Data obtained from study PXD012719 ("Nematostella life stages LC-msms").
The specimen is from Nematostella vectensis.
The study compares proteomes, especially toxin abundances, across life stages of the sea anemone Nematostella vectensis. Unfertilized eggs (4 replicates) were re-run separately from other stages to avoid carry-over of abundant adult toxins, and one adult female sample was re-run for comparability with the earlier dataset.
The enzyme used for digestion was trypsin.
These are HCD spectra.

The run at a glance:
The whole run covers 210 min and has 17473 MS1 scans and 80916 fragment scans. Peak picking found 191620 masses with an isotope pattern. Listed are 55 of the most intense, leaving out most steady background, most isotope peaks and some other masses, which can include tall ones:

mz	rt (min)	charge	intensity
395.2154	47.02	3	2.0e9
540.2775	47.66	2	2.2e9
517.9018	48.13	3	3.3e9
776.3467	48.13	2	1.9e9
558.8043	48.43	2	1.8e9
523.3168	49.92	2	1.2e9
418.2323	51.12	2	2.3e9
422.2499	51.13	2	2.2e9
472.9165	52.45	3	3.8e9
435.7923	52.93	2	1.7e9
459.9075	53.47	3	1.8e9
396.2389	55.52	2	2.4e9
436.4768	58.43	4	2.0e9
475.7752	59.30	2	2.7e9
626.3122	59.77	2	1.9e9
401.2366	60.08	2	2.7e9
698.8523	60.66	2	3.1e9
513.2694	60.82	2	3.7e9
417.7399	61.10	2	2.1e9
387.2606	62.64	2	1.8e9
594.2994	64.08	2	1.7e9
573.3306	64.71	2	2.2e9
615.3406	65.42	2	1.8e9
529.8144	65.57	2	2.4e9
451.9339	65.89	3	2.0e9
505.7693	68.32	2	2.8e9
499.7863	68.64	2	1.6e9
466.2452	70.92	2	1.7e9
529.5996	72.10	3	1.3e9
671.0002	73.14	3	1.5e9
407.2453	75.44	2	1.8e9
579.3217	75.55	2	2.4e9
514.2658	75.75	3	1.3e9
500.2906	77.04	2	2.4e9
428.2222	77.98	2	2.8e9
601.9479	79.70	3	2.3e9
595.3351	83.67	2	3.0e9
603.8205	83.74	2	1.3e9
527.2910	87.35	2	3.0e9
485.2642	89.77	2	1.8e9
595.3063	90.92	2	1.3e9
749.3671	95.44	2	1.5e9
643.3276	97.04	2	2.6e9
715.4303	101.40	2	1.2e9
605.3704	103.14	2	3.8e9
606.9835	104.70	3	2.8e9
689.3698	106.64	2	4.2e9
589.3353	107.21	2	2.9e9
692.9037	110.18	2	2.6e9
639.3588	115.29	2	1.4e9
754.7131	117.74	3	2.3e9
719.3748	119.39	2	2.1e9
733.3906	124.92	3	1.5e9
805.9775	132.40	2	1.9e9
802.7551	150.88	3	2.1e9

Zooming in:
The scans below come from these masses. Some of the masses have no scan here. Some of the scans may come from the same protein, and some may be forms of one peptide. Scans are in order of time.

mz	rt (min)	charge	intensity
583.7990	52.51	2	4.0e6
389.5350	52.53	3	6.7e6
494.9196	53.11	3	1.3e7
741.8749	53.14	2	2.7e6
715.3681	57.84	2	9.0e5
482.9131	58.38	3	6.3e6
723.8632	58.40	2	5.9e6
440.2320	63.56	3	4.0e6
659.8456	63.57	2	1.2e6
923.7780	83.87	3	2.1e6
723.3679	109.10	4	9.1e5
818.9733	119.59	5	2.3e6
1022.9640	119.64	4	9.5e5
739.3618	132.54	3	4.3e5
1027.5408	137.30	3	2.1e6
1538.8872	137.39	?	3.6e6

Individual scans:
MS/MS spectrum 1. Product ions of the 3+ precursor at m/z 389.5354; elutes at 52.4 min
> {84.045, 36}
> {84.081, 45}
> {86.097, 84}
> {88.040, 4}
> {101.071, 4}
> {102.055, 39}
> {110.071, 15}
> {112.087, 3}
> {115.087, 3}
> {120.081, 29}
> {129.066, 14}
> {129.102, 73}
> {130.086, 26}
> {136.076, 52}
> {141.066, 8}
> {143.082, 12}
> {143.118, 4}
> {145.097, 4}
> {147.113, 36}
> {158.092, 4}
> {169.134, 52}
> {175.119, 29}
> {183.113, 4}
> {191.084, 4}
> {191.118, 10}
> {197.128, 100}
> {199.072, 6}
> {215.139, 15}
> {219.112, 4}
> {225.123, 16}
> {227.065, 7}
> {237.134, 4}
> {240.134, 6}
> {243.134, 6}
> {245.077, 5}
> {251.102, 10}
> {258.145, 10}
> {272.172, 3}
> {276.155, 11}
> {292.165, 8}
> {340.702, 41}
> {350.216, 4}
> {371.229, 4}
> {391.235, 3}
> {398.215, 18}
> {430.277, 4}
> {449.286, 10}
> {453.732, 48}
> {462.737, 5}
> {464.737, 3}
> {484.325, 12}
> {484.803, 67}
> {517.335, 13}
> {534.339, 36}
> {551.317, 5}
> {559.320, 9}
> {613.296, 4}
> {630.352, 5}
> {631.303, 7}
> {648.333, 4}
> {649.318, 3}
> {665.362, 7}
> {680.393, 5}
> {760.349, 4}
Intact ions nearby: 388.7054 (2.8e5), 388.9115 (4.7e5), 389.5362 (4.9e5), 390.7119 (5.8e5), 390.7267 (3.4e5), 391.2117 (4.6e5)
Proposed sequence: ELEDYKLEK (99%)
Labelled peaks: 147.113 y1 +K, 276.155 y2 +E, 517.335 y4 +KL, 680.393 y5 +Y, 340.702 y5(2+), 398.215 y6(2+) +D, 462.737 y7(2+) +E, 243.134 b2 +EL, 129.102 y1-H2O, 130.086 y1-NH3, 258.145 y2-H2O, 371.229 y3-H2O, 453.732 y7-H2O(2+), 225.123 b2-H2O, 760.349 b6-H2O, 102.055 a1, 215.139 a2, 84.045 immonium E-H2O, 84.081 immonium K-NH3, 86.097 immonium L/I, 88.040 immonium D, 136.076 immonium Y

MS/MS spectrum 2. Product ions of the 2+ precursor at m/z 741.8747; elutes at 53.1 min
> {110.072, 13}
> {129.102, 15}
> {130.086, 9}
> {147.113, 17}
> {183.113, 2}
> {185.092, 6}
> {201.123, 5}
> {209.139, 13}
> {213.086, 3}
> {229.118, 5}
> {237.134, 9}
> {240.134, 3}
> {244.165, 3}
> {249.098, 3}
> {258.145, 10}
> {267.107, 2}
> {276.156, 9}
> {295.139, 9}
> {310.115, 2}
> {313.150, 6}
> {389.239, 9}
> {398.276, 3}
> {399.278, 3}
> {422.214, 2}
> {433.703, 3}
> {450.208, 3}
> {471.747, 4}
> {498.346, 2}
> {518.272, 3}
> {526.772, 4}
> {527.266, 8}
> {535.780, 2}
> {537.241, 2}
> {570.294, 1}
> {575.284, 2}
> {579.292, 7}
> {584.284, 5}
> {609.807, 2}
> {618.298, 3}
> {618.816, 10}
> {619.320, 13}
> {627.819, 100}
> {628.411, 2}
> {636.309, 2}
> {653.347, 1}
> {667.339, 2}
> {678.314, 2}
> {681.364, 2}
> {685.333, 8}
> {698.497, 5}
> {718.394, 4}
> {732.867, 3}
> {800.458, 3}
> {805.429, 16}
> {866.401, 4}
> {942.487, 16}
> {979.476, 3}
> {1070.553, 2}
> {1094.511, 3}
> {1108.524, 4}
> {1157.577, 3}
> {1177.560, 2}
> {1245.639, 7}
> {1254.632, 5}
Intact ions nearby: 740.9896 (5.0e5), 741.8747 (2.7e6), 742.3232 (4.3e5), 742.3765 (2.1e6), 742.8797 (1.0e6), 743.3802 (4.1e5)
Proposed sequence: IDPSQHSVTELEK (99%)
Labelled peaks: 147.113 y1 +K, 276.156 y2 +E, 389.239 y3 +L, 718.394 y6 +VTE, 805.429 y7 +S, 942.487 y8 +H, 471.747 y8(2+), 1070.553 y9 +Q, 535.780 y9(2+), 1157.577 y10 +S, 579.292 y10(2+), 1254.632 y11 +P, 627.819 y11(2+), 685.333 y12(2+) +D, 229.118 b2 +ID, 678.314 b6, 1094.511 b10, 129.102 y1-H2O, 130.086 y1-NH3, 258.145 y2-H2O, 526.772 y9-H2O(2+), 527.266 y9-NH3(2+), 618.816 y11-H2O(2+), 201.123 a2, 732.867 p-H2O(2+), 185.092 internal PS, 213.086 internal DP, 295.139 internal PSQ-H2O, 313.150 internal PSQ, 450.208 internal PSQH, 537.241 internal PSQHS, 636.309 internal PSQHSV, 110.072 immonium H, 619.320 y11-H2O(2+) 13C

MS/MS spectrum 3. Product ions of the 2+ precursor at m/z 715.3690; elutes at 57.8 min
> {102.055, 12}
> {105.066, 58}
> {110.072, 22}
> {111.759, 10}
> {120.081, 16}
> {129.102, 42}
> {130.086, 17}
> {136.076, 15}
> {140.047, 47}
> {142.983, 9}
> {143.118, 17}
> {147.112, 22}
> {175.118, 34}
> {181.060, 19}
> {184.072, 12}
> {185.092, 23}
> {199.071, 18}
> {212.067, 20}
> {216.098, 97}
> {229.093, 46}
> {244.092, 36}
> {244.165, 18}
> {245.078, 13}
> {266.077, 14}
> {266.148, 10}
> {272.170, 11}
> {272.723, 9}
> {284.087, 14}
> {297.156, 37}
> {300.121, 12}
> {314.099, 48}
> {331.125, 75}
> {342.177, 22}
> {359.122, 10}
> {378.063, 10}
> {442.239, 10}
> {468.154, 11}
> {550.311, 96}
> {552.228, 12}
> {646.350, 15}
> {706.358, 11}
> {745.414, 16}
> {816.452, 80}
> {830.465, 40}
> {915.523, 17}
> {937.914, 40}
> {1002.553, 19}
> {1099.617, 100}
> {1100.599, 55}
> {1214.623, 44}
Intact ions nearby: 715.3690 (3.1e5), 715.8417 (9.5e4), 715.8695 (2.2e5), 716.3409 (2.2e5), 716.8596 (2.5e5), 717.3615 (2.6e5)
Proposed sequence: SQDPSVANNVSALK (99%)
Labelled peaks: 147.112 y1 +K, 745.414 y7, 816.452 y8 +A, 915.523 y9 +V, 1002.553 y10 +S, 1099.617 y11 +P, 550.311 y11(2+), 1214.623 y12 +D, 216.098 b2 +SQ, 331.125 b3 +D, 129.102 y1-H2O, 130.086 y1-NH3, 199.071 b2-NH3, 314.099 b3-NH3, 706.358 p-H2O(2+), 185.092 internal PS, 229.093 internal NN, 244.092 internal QD, 300.121 internal DPS

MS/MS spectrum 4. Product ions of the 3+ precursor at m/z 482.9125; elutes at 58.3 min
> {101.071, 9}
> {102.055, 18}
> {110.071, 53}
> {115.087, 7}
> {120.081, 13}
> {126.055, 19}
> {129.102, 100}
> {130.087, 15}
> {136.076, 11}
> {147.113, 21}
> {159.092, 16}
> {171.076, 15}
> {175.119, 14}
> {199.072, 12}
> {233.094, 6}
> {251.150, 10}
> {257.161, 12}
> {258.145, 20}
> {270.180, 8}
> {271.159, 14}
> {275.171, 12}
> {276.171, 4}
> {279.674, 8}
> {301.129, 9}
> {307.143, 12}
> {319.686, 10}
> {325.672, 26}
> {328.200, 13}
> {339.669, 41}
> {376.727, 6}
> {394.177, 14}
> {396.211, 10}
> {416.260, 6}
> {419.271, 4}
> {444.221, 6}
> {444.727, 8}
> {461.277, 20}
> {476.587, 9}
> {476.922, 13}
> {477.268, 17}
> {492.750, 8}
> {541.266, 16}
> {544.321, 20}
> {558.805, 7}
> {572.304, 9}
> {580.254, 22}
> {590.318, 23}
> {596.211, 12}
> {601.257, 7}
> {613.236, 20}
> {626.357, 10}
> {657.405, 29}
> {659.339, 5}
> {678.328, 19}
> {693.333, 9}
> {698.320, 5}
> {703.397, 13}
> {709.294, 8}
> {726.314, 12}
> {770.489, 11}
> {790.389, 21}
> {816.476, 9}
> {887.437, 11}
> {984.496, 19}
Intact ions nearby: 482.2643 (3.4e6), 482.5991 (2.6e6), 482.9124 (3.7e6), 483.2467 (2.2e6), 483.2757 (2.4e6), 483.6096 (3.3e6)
Proposed sequence: ESNYHLLESVQK (99%)
Labelled peaks: 147.113 y1 +K, 275.171 y2 +Q, 461.277 y4 +SV, 590.318 y5 +E, 703.397 y6 +L, 816.476 y7 +L, 477.268 y8(2+) +H, 558.805 y9(2+) +Y, 659.339 y11(2+) +SN, 129.102 y1-H2O, 130.087 y1-NH3, 257.161 y2-H2O, 258.145 y2-NH3, 572.304 y5-H2O, 199.072 b2-H2O, 613.236 b5-H2O, 726.314 b6-H2O, 102.055 a1, 101.071 immonium Q, 110.071 immonium H, 136.076 immonium Y

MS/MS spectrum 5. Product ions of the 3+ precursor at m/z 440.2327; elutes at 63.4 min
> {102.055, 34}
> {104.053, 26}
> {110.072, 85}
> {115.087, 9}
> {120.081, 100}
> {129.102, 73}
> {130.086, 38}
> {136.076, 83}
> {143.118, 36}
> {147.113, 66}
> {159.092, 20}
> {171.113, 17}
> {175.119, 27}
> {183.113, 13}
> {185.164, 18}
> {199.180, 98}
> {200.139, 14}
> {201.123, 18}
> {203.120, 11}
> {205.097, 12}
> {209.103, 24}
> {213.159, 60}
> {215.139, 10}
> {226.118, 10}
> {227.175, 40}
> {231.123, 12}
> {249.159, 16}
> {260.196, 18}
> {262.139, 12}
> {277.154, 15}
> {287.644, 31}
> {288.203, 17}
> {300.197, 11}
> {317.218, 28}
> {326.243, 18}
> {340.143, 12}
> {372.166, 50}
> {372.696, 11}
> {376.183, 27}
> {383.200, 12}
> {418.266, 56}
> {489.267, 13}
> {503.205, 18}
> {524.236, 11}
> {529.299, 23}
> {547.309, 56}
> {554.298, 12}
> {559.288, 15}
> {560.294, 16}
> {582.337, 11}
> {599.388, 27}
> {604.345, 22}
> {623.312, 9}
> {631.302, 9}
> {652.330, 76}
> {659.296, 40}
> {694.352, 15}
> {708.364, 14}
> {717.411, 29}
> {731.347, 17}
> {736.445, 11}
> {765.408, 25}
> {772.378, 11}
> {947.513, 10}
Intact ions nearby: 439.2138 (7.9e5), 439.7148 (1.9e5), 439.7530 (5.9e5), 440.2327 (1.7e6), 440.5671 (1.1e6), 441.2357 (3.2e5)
Proposed sequence: YAHMVGLETGLK (99%)
Labelled peaks: 147.113 y1 +K, 260.196 y2 +L, 317.218 y3 +G, 418.266 y4 +T, 547.309 y5 +E, 717.411 y7 +GL, 372.166 b3 +YAH, 503.205 b4 +M, 659.296 b6 +VG, 772.378 b7 +L, 129.102 y1-H2O, 130.086 y1-NH3, 201.123 y4-NH3(2+), 529.299 y5-H2O, 631.302 a6, 340.143 internal AHM, 102.055 immonium E, 104.053 immonium M, 110.072 immonium H, 136.076 immonium Y

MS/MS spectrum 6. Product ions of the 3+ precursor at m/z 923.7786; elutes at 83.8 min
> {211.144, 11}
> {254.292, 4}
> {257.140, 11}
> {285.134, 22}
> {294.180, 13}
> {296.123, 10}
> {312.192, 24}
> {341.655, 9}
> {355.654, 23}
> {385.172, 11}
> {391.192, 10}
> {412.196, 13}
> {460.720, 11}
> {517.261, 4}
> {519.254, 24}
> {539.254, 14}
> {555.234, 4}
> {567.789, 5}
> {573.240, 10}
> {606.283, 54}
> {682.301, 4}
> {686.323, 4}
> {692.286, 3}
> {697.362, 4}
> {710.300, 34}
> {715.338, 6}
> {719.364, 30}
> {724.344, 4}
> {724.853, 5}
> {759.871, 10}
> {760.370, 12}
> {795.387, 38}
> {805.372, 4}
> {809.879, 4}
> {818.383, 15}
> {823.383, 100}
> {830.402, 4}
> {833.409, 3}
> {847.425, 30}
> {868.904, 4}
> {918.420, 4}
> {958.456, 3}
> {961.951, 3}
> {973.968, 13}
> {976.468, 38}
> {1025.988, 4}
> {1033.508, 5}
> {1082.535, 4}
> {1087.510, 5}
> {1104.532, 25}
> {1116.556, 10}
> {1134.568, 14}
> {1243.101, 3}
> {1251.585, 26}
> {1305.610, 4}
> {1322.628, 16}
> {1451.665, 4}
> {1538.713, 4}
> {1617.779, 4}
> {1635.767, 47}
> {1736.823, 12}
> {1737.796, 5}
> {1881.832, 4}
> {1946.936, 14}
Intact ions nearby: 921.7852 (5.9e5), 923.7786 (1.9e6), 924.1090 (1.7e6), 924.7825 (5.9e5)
Proposed sequence: HFGGSSHIPITPSEAFQEQISGASER (99%)
Labelled peaks: 391.192 y3 +SER, 519.254 y5 +GA, 606.283 y6 +S, 719.364 y7 +I, 847.425 y8 +Q, 976.468 y9 +E, 1104.532 y10 +Q, 1251.585 y11 +F, 1322.628 y12 +A, 1451.665 y13 +E, 1538.713 y14 +S, 1635.767 y15 +P, 818.383 y15(2+), 1736.823 y16 +T, 868.904 y16(2+), 1946.936 y18 +PI, 973.968 y18(2+), 1243.101 y24(2+), 285.134 b2 +HF, 573.240 b6, 710.300 b7 +H, 355.654 b7(2+), 823.383 b8 +I, 412.196 b8(2+), 460.720 b9(2+) +P, 1033.508 b10 +I, 517.261 b10(2+), 1134.568 b11 +T, 567.789 b11(2+), 724.344 b14(2+) +PSE, 759.871 b15(2+) +A, 833.409 b16(2+) +F, 961.951 b18(2+) +QE, 1025.988 b19(2+) +Q, 1082.535 b20(2+) +I, 830.402 y8-NH3, 958.456 y9-H2O, 1087.510 y10-NH3, 1305.610 y12-NH3, 809.879 y15-NH3(2+), 555.234 b6-H2O, 692.286 b7-H2O, 805.372 b8-H2O, 1116.556 b11-H2O, 715.338 b14-H2O(2+), 257.140 a2, 682.301 a7, 795.387 a8, 211.144 internal IP, 294.180 internal PIT-H2O, 312.192 internal PIT, 385.172 internal PSEA, 760.370 b15(2+) 13C

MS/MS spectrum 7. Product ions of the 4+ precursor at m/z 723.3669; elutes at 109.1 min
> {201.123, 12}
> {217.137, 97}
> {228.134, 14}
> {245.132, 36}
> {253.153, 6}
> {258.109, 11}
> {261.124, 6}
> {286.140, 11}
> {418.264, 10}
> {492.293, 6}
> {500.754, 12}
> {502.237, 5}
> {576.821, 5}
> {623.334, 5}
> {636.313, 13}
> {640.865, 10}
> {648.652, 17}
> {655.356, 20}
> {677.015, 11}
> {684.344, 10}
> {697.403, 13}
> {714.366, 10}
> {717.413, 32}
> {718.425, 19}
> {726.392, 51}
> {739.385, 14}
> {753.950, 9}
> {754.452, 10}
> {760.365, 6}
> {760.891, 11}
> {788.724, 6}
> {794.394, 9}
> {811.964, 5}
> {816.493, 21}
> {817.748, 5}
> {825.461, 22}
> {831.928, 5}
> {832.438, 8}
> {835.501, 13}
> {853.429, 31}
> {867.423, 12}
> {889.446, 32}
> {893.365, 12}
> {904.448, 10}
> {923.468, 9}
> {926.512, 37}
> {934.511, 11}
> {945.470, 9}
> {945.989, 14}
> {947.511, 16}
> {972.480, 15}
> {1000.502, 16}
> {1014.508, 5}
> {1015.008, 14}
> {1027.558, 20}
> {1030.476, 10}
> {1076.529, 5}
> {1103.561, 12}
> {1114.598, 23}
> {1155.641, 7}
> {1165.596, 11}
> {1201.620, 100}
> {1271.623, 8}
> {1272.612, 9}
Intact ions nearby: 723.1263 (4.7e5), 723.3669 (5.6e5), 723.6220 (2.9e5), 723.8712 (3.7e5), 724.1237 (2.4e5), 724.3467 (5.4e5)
Proposed sequence: GVFHGIQNFLDSEKYAHMVGLETGLK (90%)
Labelled peaks: 418.264 y4, 717.413 y7 +GLE, 816.493 y8 +V, 947.511 y9 +M, 1155.641 y11 +AH, 831.928 y15(2+), 889.446 y16(2+) +D, 945.989 y17(2+) +L, 1076.529 y19(2+) +NF, 684.344 y24(4+), 739.385 b7, 853.429 b8 +N, 1000.502 b9 +F, 500.754 b9(2+), 972.480 b17(2+), 648.652 b17(3+), 201.123 y4-NH3(2+)

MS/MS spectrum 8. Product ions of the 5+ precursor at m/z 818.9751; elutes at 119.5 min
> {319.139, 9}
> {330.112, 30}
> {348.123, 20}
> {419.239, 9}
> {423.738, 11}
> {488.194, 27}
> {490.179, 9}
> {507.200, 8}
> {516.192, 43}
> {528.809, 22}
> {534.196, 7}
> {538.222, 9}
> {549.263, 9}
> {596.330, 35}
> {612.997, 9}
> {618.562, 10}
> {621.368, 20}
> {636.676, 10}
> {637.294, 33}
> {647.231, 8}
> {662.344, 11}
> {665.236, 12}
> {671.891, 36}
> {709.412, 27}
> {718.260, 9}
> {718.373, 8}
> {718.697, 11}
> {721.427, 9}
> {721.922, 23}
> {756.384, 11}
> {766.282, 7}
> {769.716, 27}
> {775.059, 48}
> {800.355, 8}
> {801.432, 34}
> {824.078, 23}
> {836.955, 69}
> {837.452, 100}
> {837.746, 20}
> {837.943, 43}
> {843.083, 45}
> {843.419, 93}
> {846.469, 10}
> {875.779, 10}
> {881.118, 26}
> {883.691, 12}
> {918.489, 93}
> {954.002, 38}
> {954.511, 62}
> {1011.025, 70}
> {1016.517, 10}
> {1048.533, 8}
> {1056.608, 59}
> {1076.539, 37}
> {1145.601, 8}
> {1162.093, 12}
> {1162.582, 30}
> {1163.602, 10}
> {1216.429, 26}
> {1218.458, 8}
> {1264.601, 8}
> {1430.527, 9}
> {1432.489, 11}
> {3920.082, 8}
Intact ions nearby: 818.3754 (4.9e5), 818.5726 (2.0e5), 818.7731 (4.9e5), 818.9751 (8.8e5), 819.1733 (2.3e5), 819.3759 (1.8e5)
Proposed sequence: EMSWMADSYDMTLGFGNMNAYAC[Carbamidomethyl]VTGKPIHLGGIHGR via the M+3 peak (85%); EMSWMADSYDMTLGFGN[Deamidated]MNAYAC[Carbamidomethyl]VTGKPIHLGGIHGR via the M+2 peak (10%)
Labelled peaks (best match): 596.330 y6, 709.412 y7 +L, 846.469 y8 +H, 423.738 y8(2+), 1056.608 y10 +PI, 528.809 y10(2+), 621.368 y12(2+) +GK, 671.891 y13(2+) +T, 721.427 y14(2+) +V, 801.432 y15(2+) +C[Carbamidomethyl], 836.955 y16(2+) +A, 918.489 y17(2+) +Y, 954.002 y18(2+) +A, 1011.025 y19(2+) +N, 1076.539 y20(2+) +M, 1162.093 y22(2+) +GN, 775.059 y22(3+), 824.078 y23(3+) +F, 843.083 y24(3+) +G, 348.123 b3 +EMS, 534.196 b4 +W, 665.236 b5 +M, 1216.429 b10, 330.112 b3-H2O, 516.192 b4-H2O, 647.231 b5-H2O, 718.260 b6-H2O, 1430.527 b12-H2O, 319.139 internal FGN, 837.452 y16(2+) 13C, 843.419 y24(3+) 13C, 954.511 y18(2+) 13C

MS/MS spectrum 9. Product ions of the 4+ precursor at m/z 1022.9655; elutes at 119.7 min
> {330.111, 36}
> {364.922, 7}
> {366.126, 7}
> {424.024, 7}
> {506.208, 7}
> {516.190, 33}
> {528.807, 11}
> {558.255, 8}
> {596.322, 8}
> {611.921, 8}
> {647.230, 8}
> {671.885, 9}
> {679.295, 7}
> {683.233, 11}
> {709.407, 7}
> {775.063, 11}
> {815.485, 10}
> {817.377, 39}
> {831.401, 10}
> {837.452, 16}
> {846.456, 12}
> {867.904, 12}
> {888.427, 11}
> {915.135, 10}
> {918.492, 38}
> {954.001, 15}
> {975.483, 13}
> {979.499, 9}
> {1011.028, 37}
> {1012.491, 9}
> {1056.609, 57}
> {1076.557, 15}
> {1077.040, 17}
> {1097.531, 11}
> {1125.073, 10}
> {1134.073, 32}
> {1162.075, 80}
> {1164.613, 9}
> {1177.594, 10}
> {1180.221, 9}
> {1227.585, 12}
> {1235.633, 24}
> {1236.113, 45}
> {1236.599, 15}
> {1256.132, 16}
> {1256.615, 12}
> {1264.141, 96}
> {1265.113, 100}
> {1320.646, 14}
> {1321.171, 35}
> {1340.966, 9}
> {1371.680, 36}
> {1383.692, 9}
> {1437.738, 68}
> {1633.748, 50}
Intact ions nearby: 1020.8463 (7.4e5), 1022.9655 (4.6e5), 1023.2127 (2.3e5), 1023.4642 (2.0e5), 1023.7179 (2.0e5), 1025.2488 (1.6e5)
Proposed sequence: EMSWMADSYDMTLGFGNMNAYAC[Carbamidomethyl]VTGKPIHLGGIHGR via the M+1 peak (85%)
Labelled peaks: 596.322 y6, 709.407 y7 +L, 846.456 y8 +H, 1056.609 y10 +PI, 528.807 y10(2+), 671.885 y13(2+) +TGK, 918.492 y17(2+), 954.001 y18(2+) +A, 1011.028 y19(2+) +N, 1076.557 y20(2+) +M, 1162.075 y22(2+) +GN, 775.063 y22(3+), 1235.633 y23(2+) +F, 1264.141 y24(2+) +G, 1320.646 y25(2+) +L, 1125.073 y21-NH3(2+), 330.111 b3-H2O, 516.190 b4-H2O, 647.230 b5-H2O, 366.126 internal DSY

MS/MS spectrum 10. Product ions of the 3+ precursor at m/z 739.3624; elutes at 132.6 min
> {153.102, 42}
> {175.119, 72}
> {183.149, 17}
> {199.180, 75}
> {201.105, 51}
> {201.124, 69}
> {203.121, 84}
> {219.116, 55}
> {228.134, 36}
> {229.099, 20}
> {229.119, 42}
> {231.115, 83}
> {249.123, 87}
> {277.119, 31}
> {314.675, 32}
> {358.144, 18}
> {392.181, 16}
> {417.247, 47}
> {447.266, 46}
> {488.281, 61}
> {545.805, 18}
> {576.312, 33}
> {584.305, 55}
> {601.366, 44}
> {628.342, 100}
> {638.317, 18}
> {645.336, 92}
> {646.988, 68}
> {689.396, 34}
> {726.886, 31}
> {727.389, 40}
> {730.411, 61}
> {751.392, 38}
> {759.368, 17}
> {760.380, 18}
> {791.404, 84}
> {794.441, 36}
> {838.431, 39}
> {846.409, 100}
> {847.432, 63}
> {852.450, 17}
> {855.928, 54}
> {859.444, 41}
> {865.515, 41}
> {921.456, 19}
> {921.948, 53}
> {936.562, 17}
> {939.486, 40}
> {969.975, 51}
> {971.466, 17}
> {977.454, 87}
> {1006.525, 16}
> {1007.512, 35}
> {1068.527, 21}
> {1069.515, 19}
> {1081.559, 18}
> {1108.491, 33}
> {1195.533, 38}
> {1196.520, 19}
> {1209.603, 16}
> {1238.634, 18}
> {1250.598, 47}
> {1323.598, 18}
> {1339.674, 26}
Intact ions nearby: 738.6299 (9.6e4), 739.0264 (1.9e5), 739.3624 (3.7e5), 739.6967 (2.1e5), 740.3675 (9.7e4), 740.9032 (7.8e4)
Proposed sequence: QILDNPIVQSMMSNPELMR (90%)
Labelled peaks: 175.119 y1 +R, 645.336 y5, 759.368 y6 +N, 846.409 y7 +S, 977.454 y8 +M, 1108.491 y9 +M, 1195.533 y10 +S, 1323.598 y11 +Q, 584.305 b5, 794.441 b7 +PI
Probably co-isolated: EFPMEELTGIESYLESGRK [z=3] - 277.119 b2, 447.266 y4, 576.312 y5, 689.396 y6, 939.486 y8, 1068.527 y9, 1238.634 y11

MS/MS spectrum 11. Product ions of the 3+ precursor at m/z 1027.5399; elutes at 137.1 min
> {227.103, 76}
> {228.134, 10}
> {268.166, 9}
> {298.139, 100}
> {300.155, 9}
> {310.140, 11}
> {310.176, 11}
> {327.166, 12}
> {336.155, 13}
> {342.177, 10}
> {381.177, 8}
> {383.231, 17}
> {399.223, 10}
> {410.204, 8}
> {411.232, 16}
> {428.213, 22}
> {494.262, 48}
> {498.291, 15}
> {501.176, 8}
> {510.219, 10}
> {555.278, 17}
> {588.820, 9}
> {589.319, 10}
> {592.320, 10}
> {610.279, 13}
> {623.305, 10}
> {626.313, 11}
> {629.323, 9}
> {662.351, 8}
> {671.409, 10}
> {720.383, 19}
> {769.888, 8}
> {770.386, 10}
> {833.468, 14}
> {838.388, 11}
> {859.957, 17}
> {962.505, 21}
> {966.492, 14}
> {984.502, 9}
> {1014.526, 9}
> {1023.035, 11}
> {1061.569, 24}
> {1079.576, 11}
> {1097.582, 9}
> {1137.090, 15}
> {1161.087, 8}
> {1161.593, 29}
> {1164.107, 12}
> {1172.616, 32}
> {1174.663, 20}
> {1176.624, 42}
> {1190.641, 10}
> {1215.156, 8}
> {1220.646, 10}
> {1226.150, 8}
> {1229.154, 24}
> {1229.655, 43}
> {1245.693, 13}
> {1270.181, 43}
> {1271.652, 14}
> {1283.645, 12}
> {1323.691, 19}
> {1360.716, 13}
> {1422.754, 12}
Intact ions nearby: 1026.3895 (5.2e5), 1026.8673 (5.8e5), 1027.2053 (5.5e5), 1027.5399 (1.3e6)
Proposed sequence: GILDVMKPC[Carbamidomethyl]QDVLSVVFPIKLDNGEYK via the M+3 peak (85%); GILDVMKPC[Carbamidomethyl]Q[Deamidated]DVLSVVFPIKLDNGEYK via the M+2 peak (10%)
Labelled peaks (best match): 310.176 y2 +YK, 610.279 y5 +NGE, 838.388 y7 +LD, 966.492 y8 +K, 1079.576 y9 +I, 1176.624 y10 +P, 588.820 y10(2+), 1323.691 y11 +F, 662.351 y11(2+), 1422.754 y12 +V, 1161.087 y20(2+), 399.223 b4, 498.291 b5 +V, 629.323 b6 +M, 1014.526 b9 +KPC[Carbamidomethyl], 1061.569 y9-H2O, 769.888 b14-H2O(2+), 770.386 b14-NH3(2+), 1226.150 b22-NH3(2+), 501.176 internal PC[Carbamidomethyl]QD, 589.319 y10(2+) 13C, 1161.593 y20(2+) 13C

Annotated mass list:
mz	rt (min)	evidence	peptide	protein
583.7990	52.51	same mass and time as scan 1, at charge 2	ELEDYKLEK	Glutamate dehydrogenase (A7S6F3)
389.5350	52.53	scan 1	ELEDYKLEK	Glutamate dehydrogenase (A7S6F3)
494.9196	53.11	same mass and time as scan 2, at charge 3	IDPSQHSVTELEK	Glutamate dehydrogenase (A7S6F3)
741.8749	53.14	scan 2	IDPSQHSVTELEK	Glutamate dehydrogenase (A7S6F3)
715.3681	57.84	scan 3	SQDPSVANNVSALK	Tetratricopeptide repeat protein 27 (A7RP58)
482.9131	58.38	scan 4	ESNYHLLESVQK	Glutamate dehydrogenase (A7S6F3)
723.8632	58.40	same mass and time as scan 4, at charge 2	ESNYHLLESVQK	Glutamate dehydrogenase (A7S6F3)
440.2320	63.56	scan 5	YAHMVGLETGLK	Glutamate dehydrogenase (A7S6F3)
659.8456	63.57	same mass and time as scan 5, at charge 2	YAHMVGLETGLK	Glutamate dehydrogenase (A7S6F3)
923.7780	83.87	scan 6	HFGGSSHIPITPSEAFQEQISGASER	Glutamate dehydrogenase (A7S6F3)
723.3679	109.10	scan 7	GVFHGIQNFLDSEKYAHMVGLETGLK	Glutamate dehydrogenase (A7S6F3)
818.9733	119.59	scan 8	EMSWMADSYDMTLGFGNMNAYAC[Carbamidomethyl]VTGKPIHLGGIHGR via the M+3 peak	Glutamate dehydrogenase (A7S6F3)
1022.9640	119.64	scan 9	EMSWMADSYDMTLGFGNMNAYAC[Carbamidomethyl]VTGKPIHLGGIHGR via the M+1 peak	Glutamate dehydrogenase (A7S6F3)
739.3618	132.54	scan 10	QILDNPIVQSMMSNPELMR	Ubiquitin-like domain-containing protein (A7SUC7)
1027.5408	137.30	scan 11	GILDVMKPC[Carbamidomethyl]QDVLSVVFPIKLDNGEYK via the M+3 peak	Glutamate dehydrogenase (A7S6F3)
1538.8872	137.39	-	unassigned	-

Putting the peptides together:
- Scans 1, 2, 4, 5, 6, 7, 8, 9 and 11: 8 peptides of Glutamate dehydrogenase (NEMVEDRAFT_v1g243194, A7S6F3). These scans cover residues 87-113, 171-183, 215-251, 258-283, 330-338, 444-455 and 460-485 of its 540 residues.